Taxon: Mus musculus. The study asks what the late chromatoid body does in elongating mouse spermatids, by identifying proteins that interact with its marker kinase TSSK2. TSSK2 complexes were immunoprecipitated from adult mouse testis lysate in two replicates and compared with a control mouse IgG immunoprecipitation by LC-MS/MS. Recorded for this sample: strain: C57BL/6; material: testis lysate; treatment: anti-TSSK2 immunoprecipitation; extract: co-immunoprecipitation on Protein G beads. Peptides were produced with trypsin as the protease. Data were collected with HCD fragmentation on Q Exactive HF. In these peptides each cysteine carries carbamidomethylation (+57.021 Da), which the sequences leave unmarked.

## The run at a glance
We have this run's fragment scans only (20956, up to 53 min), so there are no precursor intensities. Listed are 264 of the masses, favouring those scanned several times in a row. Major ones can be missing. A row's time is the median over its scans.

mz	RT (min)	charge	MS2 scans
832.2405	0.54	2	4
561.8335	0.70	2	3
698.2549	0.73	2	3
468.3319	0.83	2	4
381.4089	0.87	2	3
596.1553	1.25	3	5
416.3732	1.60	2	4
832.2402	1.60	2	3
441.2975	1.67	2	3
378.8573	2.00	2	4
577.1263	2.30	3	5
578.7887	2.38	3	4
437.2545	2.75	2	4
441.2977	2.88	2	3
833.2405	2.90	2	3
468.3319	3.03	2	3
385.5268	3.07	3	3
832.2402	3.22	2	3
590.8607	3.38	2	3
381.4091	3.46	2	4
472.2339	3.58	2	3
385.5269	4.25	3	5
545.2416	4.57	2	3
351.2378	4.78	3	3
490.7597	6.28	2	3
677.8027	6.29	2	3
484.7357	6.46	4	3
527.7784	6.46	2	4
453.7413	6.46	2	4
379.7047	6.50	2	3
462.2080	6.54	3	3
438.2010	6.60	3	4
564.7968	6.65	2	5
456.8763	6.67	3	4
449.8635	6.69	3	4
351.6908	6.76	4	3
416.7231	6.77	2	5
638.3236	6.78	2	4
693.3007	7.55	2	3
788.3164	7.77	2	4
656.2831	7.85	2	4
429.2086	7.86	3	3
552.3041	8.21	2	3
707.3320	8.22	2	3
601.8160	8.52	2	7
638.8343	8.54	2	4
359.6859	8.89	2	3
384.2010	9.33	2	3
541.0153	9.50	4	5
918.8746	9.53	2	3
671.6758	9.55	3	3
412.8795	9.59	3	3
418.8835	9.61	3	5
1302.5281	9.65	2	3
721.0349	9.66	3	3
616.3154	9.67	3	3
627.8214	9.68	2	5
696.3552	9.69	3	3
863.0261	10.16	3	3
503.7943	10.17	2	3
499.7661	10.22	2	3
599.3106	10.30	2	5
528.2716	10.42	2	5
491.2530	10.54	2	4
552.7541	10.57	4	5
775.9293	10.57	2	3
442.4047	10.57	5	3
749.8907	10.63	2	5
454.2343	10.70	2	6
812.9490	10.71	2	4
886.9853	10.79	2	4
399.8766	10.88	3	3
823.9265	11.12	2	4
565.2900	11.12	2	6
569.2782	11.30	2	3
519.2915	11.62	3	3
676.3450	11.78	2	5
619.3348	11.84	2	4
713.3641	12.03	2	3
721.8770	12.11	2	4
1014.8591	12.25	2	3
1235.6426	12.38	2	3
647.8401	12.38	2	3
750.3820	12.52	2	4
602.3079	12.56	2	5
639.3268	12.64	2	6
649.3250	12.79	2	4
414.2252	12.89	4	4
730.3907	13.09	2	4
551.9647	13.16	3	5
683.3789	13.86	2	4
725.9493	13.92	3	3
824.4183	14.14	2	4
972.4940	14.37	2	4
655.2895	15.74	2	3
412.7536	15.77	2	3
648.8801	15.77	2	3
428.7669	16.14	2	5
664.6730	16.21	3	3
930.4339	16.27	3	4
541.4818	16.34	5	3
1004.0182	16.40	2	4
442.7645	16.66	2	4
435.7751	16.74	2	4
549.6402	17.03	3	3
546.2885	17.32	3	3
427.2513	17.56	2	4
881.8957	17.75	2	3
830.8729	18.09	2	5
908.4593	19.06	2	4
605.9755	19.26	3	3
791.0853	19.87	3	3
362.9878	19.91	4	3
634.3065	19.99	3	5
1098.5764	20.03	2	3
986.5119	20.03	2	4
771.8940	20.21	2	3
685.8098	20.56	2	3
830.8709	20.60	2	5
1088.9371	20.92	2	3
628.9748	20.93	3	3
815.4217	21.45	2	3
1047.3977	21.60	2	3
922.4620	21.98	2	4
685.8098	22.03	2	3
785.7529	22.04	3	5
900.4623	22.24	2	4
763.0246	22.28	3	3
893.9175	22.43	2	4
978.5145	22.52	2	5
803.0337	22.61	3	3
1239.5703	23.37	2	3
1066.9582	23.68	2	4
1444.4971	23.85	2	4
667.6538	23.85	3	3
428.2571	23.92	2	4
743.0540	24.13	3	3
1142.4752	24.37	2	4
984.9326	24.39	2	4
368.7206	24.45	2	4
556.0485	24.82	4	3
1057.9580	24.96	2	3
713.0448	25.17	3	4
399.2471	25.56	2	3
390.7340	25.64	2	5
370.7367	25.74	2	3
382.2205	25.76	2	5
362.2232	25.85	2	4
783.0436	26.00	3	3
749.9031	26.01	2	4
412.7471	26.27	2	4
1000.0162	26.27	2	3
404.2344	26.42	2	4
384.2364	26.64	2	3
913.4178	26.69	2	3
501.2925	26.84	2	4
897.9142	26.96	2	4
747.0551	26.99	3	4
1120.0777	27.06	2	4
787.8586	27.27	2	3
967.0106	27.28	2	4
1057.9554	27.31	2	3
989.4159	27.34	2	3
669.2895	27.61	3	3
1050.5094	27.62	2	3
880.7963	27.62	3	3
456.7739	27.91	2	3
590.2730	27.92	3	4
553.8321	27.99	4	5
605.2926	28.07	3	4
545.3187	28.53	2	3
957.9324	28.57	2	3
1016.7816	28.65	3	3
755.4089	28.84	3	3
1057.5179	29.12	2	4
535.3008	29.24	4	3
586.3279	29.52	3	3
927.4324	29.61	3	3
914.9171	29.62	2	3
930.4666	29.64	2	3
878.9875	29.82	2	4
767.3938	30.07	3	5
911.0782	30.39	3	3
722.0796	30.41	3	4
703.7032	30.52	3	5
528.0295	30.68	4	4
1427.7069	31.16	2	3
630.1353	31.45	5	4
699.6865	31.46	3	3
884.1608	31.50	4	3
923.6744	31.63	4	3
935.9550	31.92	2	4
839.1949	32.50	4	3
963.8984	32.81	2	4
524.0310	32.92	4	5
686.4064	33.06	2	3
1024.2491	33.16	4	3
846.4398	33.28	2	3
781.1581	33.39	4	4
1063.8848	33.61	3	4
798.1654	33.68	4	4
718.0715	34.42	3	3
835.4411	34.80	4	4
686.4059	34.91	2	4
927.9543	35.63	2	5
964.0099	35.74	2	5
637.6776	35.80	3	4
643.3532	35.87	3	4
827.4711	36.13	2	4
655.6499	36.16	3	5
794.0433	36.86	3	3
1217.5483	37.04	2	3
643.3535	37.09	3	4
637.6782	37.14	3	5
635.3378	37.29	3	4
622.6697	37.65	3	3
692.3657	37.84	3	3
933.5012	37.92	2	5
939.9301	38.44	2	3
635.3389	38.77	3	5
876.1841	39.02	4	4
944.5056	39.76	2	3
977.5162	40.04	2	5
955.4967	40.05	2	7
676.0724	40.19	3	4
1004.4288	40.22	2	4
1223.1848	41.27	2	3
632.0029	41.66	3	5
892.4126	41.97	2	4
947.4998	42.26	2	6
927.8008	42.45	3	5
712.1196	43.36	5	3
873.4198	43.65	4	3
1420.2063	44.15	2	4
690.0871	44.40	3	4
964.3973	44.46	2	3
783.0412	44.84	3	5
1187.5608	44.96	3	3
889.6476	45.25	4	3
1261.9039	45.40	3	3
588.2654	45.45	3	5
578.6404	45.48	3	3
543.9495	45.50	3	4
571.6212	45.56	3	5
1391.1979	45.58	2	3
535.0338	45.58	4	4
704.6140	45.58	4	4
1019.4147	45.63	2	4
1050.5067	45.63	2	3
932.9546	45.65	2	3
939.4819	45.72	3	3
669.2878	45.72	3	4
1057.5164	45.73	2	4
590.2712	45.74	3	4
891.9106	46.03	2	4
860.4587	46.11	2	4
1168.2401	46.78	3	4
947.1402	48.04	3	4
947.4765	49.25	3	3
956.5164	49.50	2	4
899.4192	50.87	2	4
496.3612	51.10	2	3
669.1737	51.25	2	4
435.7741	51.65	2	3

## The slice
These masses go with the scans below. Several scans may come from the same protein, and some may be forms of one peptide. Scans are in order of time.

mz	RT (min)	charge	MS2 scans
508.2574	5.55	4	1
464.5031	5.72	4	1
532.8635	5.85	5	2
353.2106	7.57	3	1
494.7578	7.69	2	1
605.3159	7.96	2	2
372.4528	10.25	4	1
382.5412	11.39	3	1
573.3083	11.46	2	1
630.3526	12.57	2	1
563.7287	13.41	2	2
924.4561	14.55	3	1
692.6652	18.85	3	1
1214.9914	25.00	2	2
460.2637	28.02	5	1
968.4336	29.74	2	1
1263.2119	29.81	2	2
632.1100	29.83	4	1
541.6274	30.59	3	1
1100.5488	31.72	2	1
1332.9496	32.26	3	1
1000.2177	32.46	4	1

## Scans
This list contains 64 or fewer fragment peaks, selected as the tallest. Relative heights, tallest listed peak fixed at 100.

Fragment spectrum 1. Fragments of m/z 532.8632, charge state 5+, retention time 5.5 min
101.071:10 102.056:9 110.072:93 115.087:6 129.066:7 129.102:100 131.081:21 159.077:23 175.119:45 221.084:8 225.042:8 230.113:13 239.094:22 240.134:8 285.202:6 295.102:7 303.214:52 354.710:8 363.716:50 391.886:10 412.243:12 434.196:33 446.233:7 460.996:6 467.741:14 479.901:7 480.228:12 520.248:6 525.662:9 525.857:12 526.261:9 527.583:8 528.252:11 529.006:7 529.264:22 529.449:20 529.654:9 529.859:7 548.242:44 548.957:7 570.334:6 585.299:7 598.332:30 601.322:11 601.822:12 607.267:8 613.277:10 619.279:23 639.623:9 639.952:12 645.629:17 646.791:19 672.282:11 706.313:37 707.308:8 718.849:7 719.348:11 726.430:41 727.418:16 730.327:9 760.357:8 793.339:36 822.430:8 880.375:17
Peptide: RKPSEKPPGSHVQSQHSSSANGSDR [99%]
Protein: DNA-binding protein SMUBP-2 (Ighmbp2, P40694)
Peak labels: y(1) 175.119, y(4) 434.196, y(5) 548.242, y(6) 619.279, y(7) 706.313, y(8) 793.339, y(9) 880.375, y(14)++ 730.327, y(18)+++ 613.277, y(19)+++ 645.629, y(22)+++ 760.357, b(2) 285.202, b(5) 598.332, b(6) 726.430, b(6)++ 363.716, b(7)++ 412.243, b(11)++ 601.322, b(15)++ 822.430, y(13)-NH3++ 672.282, b(6)-H2O++ 354.710, a(5) 570.334, precursor-H2O^5 529.264, internal SA-CO 131.081, internal SA 159.077, imm Q 101.071, imm E 102.056, imm H 110.072, b(11)++ isotope 601.822

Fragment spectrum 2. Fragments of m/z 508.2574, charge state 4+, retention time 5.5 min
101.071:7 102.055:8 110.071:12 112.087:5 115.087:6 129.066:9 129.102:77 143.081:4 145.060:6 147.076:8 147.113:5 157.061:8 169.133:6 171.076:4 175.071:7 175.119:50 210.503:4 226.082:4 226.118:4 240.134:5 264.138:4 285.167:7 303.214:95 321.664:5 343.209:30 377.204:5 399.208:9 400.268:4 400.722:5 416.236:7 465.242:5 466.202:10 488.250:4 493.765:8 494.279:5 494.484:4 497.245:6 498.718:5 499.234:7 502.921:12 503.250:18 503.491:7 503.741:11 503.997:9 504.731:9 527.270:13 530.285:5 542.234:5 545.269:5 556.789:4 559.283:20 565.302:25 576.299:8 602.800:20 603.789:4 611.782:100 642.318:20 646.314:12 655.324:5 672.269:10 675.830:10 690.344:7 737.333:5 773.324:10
Peptide: RPCEETKPVDKNSGKER [90%]
Protein: E3 ubiquitin-protein ligase RBBP6 (Rbbp6, P97868)
Peak labels: y(1) 175.119, y(5) 576.299, y(6) 690.344, y(10)++ 565.302, y(10)+++ 377.204, b(5) 672.269, b(6) 773.324, y(5)-NH3 559.283, y(7)-H2O++ 400.722, y(10)-NH3++ 556.789, precursor-NH3++++ 503.997, imm E 102.055, imm R-NH3 112.087

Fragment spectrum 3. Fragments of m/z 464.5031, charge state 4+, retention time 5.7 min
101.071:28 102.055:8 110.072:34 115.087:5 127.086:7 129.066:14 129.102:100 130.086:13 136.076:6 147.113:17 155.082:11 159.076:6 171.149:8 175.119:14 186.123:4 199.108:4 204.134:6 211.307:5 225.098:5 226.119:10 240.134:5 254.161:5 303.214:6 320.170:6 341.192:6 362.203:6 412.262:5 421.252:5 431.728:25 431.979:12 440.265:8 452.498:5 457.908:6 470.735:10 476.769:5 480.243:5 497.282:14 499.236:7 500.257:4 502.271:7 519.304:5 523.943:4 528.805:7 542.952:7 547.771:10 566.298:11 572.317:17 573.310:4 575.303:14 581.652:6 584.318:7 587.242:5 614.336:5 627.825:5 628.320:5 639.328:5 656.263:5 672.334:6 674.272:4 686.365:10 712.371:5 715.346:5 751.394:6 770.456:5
Peptide: RPSVGSQSSQAGQGKRPK [99%]
Protein: Histone lysine demethylase PHF8 (Phf8, Q80TJ7)
Peak labels: y(1) 147.113, y(7) 770.456, y(8)++ 421.252, y(10)++ 528.805, y(11)++ 572.317, b(2) 254.161, b(3) 341.192, b(4) 440.265, b(5) 497.282, b(6) 584.318, b(7) 712.371, y(1)-H2O 129.102, y(1)-NH3 130.086, y(9)-NH3++ 476.769, y(12)-NH3++ 627.825, b(6)-H2O 566.298, b(10)-NH3++ 499.236, imm Q 101.071

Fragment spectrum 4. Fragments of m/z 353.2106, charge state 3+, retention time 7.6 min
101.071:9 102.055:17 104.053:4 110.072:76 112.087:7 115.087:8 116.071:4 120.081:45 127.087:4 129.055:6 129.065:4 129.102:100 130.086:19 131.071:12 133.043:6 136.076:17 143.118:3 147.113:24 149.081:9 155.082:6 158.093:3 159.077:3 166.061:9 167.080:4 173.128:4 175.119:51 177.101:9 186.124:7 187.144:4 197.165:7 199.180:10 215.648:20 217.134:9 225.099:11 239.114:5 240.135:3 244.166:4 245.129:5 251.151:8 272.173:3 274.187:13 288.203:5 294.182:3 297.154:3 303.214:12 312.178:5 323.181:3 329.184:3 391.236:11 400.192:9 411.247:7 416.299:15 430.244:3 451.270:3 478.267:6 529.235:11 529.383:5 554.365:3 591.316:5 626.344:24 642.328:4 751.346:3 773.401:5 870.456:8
Peptide: RQDELIRK [55%]; alternatively RNEELLKR [25%]
Peak labels, taking the likeliest candidate: y(1) 147.113, y(2) 303.214, y(3) 416.299, y(4) 529.383, b(3) 400.192, b(4) 529.235, b(5) 642.328, y(1)-H2O 129.102, y(1)-NH3 130.086, imm Q 101.071, imm E 102.055, imm R-NH3 112.087

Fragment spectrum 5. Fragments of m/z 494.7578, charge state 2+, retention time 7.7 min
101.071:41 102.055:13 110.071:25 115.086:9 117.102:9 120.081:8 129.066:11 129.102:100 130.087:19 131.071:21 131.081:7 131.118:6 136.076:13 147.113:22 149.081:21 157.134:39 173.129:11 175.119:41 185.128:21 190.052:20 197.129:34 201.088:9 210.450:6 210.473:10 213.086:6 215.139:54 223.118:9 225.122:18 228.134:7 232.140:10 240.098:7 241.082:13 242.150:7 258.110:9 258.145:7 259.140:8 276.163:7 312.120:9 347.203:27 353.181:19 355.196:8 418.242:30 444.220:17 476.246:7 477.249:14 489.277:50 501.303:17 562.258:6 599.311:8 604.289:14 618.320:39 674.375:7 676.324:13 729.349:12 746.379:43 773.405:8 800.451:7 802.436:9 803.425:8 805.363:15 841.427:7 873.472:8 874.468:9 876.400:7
Peptide: EIQEAAATR [99%]
Protein: Tudor domain-containing protein 6 (Tdrd6, P61407)
Peak labels: y(1) 175.119, y(2) 276.163, y(3) 347.203, y(4) 418.242, y(5) 489.277, y(6) 618.320, y(7) 746.379, y(2)-NH3 259.140, y(7)-NH3 729.349, b(2)-H2O 225.122, b(3)-H2O 353.181, a(1) 102.055, a(2) 215.139, imm Q 101.071

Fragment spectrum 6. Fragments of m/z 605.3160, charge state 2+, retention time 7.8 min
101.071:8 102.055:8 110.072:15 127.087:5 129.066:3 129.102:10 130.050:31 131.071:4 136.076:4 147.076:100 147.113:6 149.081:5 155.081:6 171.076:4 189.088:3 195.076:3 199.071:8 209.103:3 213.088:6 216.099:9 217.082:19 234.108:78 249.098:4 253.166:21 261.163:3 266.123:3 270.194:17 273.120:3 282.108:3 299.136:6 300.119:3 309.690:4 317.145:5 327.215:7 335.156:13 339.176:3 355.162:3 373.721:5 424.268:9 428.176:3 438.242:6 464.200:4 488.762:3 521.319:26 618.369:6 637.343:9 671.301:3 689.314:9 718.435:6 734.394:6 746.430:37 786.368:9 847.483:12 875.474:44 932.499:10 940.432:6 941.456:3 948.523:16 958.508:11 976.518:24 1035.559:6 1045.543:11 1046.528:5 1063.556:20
Peptide: LRGPPPQETSQ [99%]
Protein: Isoform 2 of Myosin-11 (Myh11, O08638-2)
Peak labels: y(1) 147.076, y(2) 234.108, y(3) 335.156, y(4) 464.200, y(6) 689.314, y(7) 786.368, y(9) 940.432, b(2) 270.194, b(3) 327.215, b(4) 424.268, b(5) 521.319, b(5)++ 261.163, b(6) 618.369, b(6)++ 309.690, b(7) 746.430, b(7)++ 373.721, b(8) 875.474, b(8)++ 438.242, b(9) 976.518, b(9)++ 488.762, b(10) 1063.556, y(1)-H2O 129.066, y(1)-NH3 130.050, y(2)-H2O 216.099, y(2)-NH3 217.082, y(3)-H2O 317.145, y(6)-H2O 671.301, b(2)-NH3 253.166, b(9)-H2O 958.508, b(10)-H2O 1045.543, b(10)-NH3 1046.528, a(7) 718.435, a(8) 847.483, a(9) 948.523, a(10) 1035.559, internal GP-CO 127.087, internal GP 155.081, internal TS-H2O 171.076, internal TS 189.088, internal PQE 355.162, imm Q 101.071, imm E 102.055

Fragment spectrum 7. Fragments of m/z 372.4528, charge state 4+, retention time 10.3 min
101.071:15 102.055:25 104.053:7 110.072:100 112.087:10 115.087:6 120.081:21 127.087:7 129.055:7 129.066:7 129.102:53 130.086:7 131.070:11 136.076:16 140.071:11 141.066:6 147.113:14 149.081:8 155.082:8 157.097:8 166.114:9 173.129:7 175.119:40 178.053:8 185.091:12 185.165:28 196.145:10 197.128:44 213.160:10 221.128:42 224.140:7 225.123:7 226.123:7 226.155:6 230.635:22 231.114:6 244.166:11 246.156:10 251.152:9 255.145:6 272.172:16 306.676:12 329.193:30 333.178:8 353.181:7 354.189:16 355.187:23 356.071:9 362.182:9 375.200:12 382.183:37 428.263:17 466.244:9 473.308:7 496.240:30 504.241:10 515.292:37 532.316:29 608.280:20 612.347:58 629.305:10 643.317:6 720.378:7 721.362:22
Peptide: QGRGPELHPSVGPR [99%]
Protein: Testis-specific serine kinase substrate (Tsks, A0A140LIA8)
Peak labels: y(1) 175.119, y(2) 272.172, y(3) 329.193, y(4) 428.263, y(5) 515.292, y(6) 612.347, y(6)++ 306.676, y(2)-NH3 255.145, b(4)-NH3 382.183, b(6)-NH3 608.280, b(7)-H2O 720.378, b(7)-NH3 721.362, a(1) 101.071, imm E 102.055, imm H 110.072, imm R-NH3 112.087

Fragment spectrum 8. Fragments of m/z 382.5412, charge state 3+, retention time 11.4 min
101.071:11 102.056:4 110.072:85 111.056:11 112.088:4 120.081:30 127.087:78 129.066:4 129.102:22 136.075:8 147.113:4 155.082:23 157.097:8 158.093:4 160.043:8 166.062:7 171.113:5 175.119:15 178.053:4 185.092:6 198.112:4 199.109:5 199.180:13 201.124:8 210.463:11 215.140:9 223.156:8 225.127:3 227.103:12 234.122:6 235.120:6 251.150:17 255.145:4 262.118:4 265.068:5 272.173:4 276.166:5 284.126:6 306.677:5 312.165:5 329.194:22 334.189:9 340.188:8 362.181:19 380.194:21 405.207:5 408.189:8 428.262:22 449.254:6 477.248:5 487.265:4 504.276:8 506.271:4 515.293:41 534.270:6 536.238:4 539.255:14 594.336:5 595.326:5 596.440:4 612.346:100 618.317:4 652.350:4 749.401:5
Relative to scan 7, the neutral mass is about 341.18 Da lighter. The peaks in common include scan 7's y(1), y(2), y(3), y(4), y(5), y(6) and y(6)++.
Peptide: GPELHPSVGPR [99%]
Protein: Testis-specific serine kinase substrate (Tsks, A0A140LIA8)
Peak labels: y(1) 175.119, y(2) 272.173, y(3) 329.194, y(4) 428.262, y(5) 515.293, y(6) 612.346, y(6)++ 306.677, y(7) 749.401, b(2) 155.082, b(3) 284.126, b(5) 534.270, y(1)-NH3 158.093, y(2)-NH3 255.145, y(3)-NH3 312.165, y(6)-H2O 594.336, y(6)-NH3 595.326, y(9)-H2O++ 487.265, b(10)-H2O++ 477.248, a(2) 127.087, a(5) 506.271, internal VG-CO 129.102, internal VG 157.097, internal PS 185.092, internal PE-CO 199.109, internal LH-CO 223.156, internal PE 227.103, internal HP 235.120, internal LH 251.150, internal PEL 340.188, internal ELH-H2O 362.181, internal ELH 380.194, imm E 102.056, imm H 110.072, imm R-NH3 112.088

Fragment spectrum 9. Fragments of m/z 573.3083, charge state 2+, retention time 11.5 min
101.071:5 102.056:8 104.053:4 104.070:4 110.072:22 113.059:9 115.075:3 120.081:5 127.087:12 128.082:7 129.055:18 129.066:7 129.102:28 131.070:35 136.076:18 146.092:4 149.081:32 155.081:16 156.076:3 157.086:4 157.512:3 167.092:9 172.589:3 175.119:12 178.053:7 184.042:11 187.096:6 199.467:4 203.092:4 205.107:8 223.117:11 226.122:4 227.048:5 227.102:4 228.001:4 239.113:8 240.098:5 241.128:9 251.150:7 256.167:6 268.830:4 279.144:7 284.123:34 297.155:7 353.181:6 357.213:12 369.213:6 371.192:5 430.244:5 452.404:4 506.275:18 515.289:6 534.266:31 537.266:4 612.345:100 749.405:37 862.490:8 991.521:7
Same neutral mass as scan 8, in a different charge state and at about the same time. The peaks in common include scan 8's b(2), b(3), b(5), y(1), y(5), y(6) and y(7).
Peptide: GPELHPSVGPR [99%]
Protein: Testis-specific serine kinase substrate (Tsks, A0A140LIA8)
Peak labels: y(1) 175.119, y(5) 515.289, y(6) 612.345, y(7) 749.405, y(8) 862.490, y(9) 991.521, b(2) 155.081, b(3) 284.123, b(5) 534.266, a(2) 127.087, internal PE 227.102, internal LH 251.150, imm E 102.056, imm H 110.072

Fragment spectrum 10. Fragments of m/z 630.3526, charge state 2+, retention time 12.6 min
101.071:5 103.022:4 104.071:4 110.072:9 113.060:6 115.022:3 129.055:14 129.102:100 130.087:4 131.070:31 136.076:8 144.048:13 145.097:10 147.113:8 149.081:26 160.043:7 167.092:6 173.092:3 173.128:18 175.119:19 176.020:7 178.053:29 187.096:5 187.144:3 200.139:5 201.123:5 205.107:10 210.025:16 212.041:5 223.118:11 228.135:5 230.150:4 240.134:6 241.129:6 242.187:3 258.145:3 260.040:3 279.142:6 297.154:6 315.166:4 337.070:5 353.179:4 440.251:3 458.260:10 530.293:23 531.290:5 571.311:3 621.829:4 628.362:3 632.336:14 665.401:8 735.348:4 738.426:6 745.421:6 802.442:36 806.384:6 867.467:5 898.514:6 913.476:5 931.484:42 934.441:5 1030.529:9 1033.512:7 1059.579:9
Peptide: SLKEGLTVQER [99%]
Protein: Isoform 2 of Myosin phosphatase Rho-interacting protein (Mprip, P97434-2) (or a close relative)
Peak labels: y(1) 175.119, y(4) 531.290, y(5) 632.336, y(6) 745.421, y(7) 802.442, y(8) 931.484, y(9) 1059.579, y(9)++ 530.293, b(2) 201.123, b(4) 458.260, b(5)++ 258.145, b(6) 628.362, y(8)-H2O 913.476, b(4)-H2O 440.251, a(2) 173.128, internal KEG-H2O 297.154, internal KEG 315.166, imm Q 101.071

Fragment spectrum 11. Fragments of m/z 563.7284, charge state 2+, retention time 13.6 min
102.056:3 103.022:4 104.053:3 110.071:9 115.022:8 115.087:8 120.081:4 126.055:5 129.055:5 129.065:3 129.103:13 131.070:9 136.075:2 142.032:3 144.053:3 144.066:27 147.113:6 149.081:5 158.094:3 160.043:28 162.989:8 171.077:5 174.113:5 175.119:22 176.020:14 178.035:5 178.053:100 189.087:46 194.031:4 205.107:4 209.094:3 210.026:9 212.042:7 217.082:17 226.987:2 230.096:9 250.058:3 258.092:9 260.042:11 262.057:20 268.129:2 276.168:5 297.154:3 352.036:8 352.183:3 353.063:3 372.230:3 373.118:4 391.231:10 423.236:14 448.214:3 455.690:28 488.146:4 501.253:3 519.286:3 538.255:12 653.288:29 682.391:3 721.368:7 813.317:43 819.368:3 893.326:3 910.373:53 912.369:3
Peptide: no reliable match

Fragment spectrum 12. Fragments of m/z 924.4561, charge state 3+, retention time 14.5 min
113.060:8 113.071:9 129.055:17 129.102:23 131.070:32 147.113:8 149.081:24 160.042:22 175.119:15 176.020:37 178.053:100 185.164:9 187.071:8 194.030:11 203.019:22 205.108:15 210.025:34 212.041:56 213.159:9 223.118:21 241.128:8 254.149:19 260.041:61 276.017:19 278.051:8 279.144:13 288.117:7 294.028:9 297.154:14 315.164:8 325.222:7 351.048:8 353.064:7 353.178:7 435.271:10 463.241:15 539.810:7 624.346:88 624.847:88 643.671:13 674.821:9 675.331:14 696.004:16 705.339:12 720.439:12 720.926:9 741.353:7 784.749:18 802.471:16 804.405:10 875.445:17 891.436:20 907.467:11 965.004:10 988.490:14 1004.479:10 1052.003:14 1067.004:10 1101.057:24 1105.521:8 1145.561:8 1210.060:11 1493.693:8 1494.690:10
Peptide: VPGVENAEGPAQRAEAPEGQGQGPQAAR [60%]
Protein: Protein phosphatase 1, regulatory subunit 12C (Ppp1r12c, F6XWD4), if the peptide is right
Peak labels: y(1) 175.119, y(20)++ 988.490, y(23)++ 1145.561, y(24)++ 1210.060, y(27)+++ 891.436, b(3) 254.149, b(11)-NH3 1004.479

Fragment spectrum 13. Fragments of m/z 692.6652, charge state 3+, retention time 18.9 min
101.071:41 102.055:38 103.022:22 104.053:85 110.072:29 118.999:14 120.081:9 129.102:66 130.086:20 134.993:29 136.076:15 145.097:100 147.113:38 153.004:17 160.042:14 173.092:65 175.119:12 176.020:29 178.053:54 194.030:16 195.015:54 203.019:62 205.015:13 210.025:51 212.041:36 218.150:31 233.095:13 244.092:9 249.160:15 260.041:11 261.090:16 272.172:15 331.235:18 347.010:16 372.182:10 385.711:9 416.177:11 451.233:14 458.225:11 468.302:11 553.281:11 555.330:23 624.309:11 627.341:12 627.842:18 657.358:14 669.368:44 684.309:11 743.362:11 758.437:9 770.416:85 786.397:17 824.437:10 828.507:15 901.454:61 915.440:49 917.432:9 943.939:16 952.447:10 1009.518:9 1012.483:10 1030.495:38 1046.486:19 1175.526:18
Peptide: TAQDKIEEMEMTNSHLAK [99%]
Protein: Leucine-rich repeat flightless-interacting protein 2 (Lrrfip2, Q91WK0)
Peak labels: y(1) 147.113, y(2) 218.150, y(3) 331.235, y(5) 555.330, y(6) 669.368, y(7) 770.416, y(7)++ 385.711, y(8) 901.454, y(8)++ 451.233, y(9) 1030.495, y(16)++ 952.447, b(2) 173.092, b(4) 416.177, b(6) 657.358, b(7) 786.397, b(8) 915.440, b(8)++ 458.225, b(9) 1046.486, b(10) 1175.526, y(1)-H2O 129.102, y(1)-NH3 130.086, y(9)-H2O 1012.483, y(16)-NH3++ 943.939, a(2) 145.097, internal MT 233.095, internal QD 244.092, internal EM 261.090, imm Q 101.071, imm E 102.055, imm M 104.053, imm H 110.072

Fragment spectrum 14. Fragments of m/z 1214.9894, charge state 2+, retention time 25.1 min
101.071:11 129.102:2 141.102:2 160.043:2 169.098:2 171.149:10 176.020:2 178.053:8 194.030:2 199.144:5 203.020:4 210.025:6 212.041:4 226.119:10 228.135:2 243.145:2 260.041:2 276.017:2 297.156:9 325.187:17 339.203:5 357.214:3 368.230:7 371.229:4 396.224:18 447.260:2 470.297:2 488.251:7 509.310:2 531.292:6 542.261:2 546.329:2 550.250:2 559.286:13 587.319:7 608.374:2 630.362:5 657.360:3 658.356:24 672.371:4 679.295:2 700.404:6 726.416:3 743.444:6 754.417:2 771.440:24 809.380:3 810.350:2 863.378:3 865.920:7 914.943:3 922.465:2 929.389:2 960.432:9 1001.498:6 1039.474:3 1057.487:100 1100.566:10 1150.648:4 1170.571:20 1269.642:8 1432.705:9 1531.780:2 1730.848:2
Peptide: no peptide assigned

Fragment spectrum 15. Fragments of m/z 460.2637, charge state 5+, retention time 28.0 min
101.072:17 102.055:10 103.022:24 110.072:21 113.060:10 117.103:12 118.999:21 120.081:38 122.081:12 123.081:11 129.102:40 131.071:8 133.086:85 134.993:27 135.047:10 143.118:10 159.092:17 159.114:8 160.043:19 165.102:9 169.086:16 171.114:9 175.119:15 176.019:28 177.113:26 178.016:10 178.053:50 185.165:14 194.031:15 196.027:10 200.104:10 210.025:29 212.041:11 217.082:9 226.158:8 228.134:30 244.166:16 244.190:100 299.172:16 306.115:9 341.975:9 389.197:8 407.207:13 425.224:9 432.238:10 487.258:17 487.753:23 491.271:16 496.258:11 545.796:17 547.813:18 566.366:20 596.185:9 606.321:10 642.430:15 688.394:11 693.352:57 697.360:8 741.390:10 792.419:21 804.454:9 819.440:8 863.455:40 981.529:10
Peptide: KKPAGPSVSELIVQAVSSSKER [90%]
Protein: Histone H1.1 (H1-1, P43275)
Peak labels: y(1) 175.119, y(5) 606.321, y(6) 693.352, y(7) 792.419, y(8) 863.455, y(9)++ 496.258, y(10)++ 545.796, b(2)++ 129.102, b(10) 981.529, b(10)++ 491.271, b(11)++ 547.813, y(9)-H2O++ 487.258, y(9)-NH3++ 487.753, internal VQA 299.172, imm Q 101.072, imm E 102.055

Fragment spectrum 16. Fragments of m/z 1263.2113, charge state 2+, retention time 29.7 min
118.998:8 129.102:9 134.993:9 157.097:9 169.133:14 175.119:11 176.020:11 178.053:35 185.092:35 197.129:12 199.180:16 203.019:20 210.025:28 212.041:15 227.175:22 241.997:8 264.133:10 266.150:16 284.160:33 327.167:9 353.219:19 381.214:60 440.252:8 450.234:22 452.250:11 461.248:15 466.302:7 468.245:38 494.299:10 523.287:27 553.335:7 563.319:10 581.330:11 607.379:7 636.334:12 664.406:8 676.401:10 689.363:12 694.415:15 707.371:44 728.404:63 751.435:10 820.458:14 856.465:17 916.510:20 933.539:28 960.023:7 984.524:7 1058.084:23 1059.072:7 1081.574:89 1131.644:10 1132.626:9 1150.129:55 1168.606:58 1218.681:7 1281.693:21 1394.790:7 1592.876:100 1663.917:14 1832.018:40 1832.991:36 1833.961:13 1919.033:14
Peptide: ILPSPVSPAAPTLLSPGAGAPGLGQTR [99%]
Protein: Testis-specific serine kinase substrate (Tsks, A0A140LIA8)
Peak labels: y(1) 175.119, y(4) 461.248, y(7) 728.404, y(9) 856.465, y(11) 984.524, y(12) 1081.574, y(13) 1168.606, y(14) 1281.693, y(15) 1394.790, y(17) 1592.876, y(18) 1663.917, y(20) 1832.018, y(20)++ 916.510, y(21) 1919.033, y(21)++ 960.023, y(23)++ 1058.084, y(25)++ 1150.129, b(2) 227.175, b(6) 607.379, b(7) 694.415, b(10) 933.539, b(12) 1131.644, b(7)-H2O 676.401, a(2) 199.180, internal PS-CO 157.097, internal PV-CO 169.133, internal PS 185.092, internal PV 197.129, internal SPV-H2O 266.150, internal SPV 284.160, internal SPAA 327.167, internal PSPV 381.214, internal PVSPA 452.250, internal PSPVS 468.245, internal PVSPAA 523.287

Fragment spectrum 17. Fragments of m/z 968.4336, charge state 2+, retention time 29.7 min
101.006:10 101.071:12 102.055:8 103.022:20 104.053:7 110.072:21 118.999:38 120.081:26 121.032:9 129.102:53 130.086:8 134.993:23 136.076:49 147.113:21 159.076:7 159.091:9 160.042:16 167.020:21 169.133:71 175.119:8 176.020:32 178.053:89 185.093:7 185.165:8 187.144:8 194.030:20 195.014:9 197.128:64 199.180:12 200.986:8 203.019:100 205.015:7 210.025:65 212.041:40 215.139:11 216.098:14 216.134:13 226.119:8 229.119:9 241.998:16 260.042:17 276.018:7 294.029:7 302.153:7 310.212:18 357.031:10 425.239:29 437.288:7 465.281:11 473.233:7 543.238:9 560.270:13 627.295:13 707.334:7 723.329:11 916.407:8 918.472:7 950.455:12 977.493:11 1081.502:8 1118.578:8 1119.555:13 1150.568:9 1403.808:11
Peptide: no peptide assigned

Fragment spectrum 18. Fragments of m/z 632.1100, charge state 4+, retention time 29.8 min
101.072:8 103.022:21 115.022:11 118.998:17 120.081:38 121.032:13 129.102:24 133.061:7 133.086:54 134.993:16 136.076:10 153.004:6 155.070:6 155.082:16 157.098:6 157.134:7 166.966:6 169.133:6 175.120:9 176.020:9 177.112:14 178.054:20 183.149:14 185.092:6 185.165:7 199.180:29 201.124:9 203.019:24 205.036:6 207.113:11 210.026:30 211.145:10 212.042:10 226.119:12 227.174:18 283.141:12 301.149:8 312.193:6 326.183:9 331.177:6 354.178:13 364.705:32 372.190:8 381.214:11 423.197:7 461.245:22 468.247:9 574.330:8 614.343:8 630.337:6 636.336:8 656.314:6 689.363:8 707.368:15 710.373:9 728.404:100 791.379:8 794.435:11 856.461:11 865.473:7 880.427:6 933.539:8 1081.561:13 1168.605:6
The same neutral mass as scan 16, in a different charge state and at about the same time. Recurring here: scan 16's b(2), b(10), y(1), y(4), y(7), y(9) and y(13).
Peptide: ILPSPVSPAAPTLLSPGAGAPGLGQTR [90%]
Protein: Testis-specific serine kinase substrate (Tsks, A0A140LIA8)
Peak labels: y(1) 175.120, y(4) 461.245, y(5) 574.330, y(7) 728.404, y(7)++ 364.705, y(9) 856.461, y(13) 1168.605, b(2) 227.174, b(10) 933.539, a(2) 199.180, internal PGA 226.119, internal PGAG 283.141, internal PTL 312.193, internal PGAGA 354.178, internal PSPV 381.214, internal PSPVS 468.247, imm Q 101.072

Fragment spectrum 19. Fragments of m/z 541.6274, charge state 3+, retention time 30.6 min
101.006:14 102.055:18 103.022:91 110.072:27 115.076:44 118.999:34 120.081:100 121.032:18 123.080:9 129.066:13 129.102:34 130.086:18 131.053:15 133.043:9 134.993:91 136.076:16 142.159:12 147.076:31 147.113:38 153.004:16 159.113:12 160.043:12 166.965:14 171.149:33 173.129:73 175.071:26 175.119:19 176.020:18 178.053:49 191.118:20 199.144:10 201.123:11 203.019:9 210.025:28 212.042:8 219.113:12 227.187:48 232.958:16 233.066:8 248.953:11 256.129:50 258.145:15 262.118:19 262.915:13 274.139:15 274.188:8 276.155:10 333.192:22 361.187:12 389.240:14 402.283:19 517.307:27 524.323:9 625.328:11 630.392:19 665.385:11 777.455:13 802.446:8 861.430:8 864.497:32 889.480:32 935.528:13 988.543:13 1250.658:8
Peptide: no confident match

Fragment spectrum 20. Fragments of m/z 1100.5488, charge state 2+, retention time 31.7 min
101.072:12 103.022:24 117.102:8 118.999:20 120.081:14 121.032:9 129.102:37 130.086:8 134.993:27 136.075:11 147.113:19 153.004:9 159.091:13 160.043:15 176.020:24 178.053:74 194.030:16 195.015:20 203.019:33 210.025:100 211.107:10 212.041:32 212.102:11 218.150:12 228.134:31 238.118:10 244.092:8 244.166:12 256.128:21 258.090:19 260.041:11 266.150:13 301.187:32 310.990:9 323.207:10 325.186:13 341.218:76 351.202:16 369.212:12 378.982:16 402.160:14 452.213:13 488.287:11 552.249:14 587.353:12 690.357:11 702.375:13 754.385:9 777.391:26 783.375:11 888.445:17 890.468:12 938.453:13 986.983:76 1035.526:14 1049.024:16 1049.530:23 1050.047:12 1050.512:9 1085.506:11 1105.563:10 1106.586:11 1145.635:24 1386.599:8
Peptide: VQPPAADMNQLFWDQQLAK [90%]
Protein: GLIPR1-like protein 1 (Glipr1l1, Q9DAG6)
Peak labels: y(1) 147.113, y(2) 218.150, y(5) 587.353, y(6) 702.375, y(7) 888.445, y(8) 1035.526, y(16)++ 938.453, y(17)++ 986.983, b(2) 228.134, b(3) 325.186, y(1)-H2O 129.102, y(1)-NH3 130.086, b(2)-NH3 211.107, internal PPA 266.150, internal PPAAD 452.213, imm Q 101.072, imm F 120.081, imm W 159.091

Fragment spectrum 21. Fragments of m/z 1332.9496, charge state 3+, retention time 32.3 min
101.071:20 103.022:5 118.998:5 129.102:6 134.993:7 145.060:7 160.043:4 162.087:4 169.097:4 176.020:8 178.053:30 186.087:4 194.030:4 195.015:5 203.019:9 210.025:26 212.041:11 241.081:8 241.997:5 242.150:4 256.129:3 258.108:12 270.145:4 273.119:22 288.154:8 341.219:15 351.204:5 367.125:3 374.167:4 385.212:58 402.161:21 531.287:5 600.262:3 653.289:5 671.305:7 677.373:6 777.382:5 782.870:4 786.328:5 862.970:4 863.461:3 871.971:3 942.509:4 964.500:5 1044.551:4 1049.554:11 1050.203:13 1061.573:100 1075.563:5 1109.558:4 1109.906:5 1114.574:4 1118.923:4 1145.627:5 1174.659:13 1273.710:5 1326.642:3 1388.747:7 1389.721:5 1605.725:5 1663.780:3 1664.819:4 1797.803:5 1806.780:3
Peptide: SGQEPTADGQDEAGGEGGHFGLYAFEDVLPPRPTQPPAT selected as M+1 [65%]; alternatively SGQEPTADGQ[Deamidated]DEAGGEGGHFGLYAFEDVLPPRPTQPPAT [15%]
Protein: Testis-specific serine kinase substrate (Tsks, A0A140LIA8)
Peak labels, taking the likeliest candidate: y(3) 288.154, y(4) 385.212, y(10) 1061.573, y(10)++ 531.287, y(11) 1174.659, y(12) 1273.710, y(13) 1388.747, b(2) 145.060, b(3) 273.119, b(4) 402.161, b(6) 600.262, b(7) 671.305, b(8) 786.328, y(3)-H2O 270.145, y(10)-NH3 1044.551, b(7)-H2O 653.289, b(35)-NH3++ 1797.803, a(4) 374.167, internal PA 169.097, internal GQ 186.087, internal QE 258.108, internal PPRPTQ 677.373, imm Q 101.071

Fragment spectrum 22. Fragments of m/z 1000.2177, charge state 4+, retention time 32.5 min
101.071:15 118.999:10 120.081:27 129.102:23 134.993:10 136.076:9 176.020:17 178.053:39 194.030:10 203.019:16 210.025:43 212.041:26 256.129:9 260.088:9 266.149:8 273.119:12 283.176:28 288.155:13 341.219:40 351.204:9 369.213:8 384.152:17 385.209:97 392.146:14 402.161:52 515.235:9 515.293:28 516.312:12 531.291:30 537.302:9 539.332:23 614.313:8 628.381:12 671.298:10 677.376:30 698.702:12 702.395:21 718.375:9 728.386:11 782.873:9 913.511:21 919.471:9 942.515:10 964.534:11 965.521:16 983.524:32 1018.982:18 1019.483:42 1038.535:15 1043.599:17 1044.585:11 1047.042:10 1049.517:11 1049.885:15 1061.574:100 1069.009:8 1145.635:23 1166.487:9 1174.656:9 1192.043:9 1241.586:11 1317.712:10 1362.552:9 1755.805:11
Peptide: SGQEPTADGQDEAGGEGGHFGLYAFEDVLPPRPTQPPAT selected as M+2 [90%]
Protein: Testis-specific serine kinase substrate (Tsks, A0A140LIA8)
Peak labels: y(3) 288.155, y(4) 385.209, y(6) 614.313, y(10) 1061.574, y(10)++ 531.291, y(11) 1174.656, b(3) 273.119, b(4) 402.161, b(7) 671.298, b(24)++ 1166.487, b(4)-H2O 384.152, internal PPA 266.149, internal FED 392.146, internal PPRPTQ 677.376, imm Q 101.071, imm F 120.081, imm Y 136.076

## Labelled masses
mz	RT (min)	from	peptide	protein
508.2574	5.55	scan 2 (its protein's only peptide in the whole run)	RPCEETKPVDKNSGKER	Rbbp6 (rests on one peptide)
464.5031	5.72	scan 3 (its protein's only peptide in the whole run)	RPSVGSQSSQAGQGKRPK	Phf8 (rests on one peptide)
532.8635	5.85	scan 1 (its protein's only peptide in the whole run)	RKPSEKPPGSHVQSQHSSSANGSDR	Ighmbp2 (rests on one peptide)
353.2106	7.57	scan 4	RQDELIRK (uncertain)	-
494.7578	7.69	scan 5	EIQEAAATR	Tdrd6
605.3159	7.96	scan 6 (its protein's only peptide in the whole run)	LRGPPPQETSQ	Myh11 (rests on one peptide)
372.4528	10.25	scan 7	QGRGPELHPSVGPR	Tsks
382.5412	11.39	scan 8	GPELHPSVGPR	Tsks
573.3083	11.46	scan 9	GPELHPSVGPR	Tsks
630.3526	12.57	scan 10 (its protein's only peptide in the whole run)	SLKEGLTVQER	Mprip (or a close relative) (rests on one peptide)
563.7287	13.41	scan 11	unknown	-
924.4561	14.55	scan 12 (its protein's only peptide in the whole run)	VPGVENAEGPAQRAEAPEGQGQGPQAAR (uncertain)	Ppp1r12c, if the peptide is right (rests on one peptide)
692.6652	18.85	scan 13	TAQDKIEEMEMTNSHLAK	Lrrfip2
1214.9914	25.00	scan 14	unknown	-
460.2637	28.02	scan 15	KKPAGPSVSELIVQAVSSSKER	H1-1
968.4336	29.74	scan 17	unknown	-
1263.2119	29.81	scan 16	ILPSPVSPAAPTLLSPGAGAPGLGQTR	Tsks
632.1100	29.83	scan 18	ILPSPVSPAAPTLLSPGAGAPGLGQTR	Tsks
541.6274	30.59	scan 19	unknown	-
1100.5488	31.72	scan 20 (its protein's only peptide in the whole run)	VQPPAADMNQLFWDQQLAK	Glipr1l1 (rests on one peptide)
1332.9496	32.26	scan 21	SGQEPTADGQDEAGGEGGHFGLYAFEDVLPPRPTQPPAT selected as M+1 (uncertain)	Tsks
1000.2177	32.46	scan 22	SGQEPTADGQDEAGGEGGHFGLYAFEDVLPPRPTQPPAT selected as M+2	Tsks

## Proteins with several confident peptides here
- Scans 7, 8, 9, 16, 18, 21 and 22: 4 peptides of Testis-specific serine kinase substrate (Tsks, A0A140LIA8). These scans cover residues 103-143 and 147-185 of its 185 residues.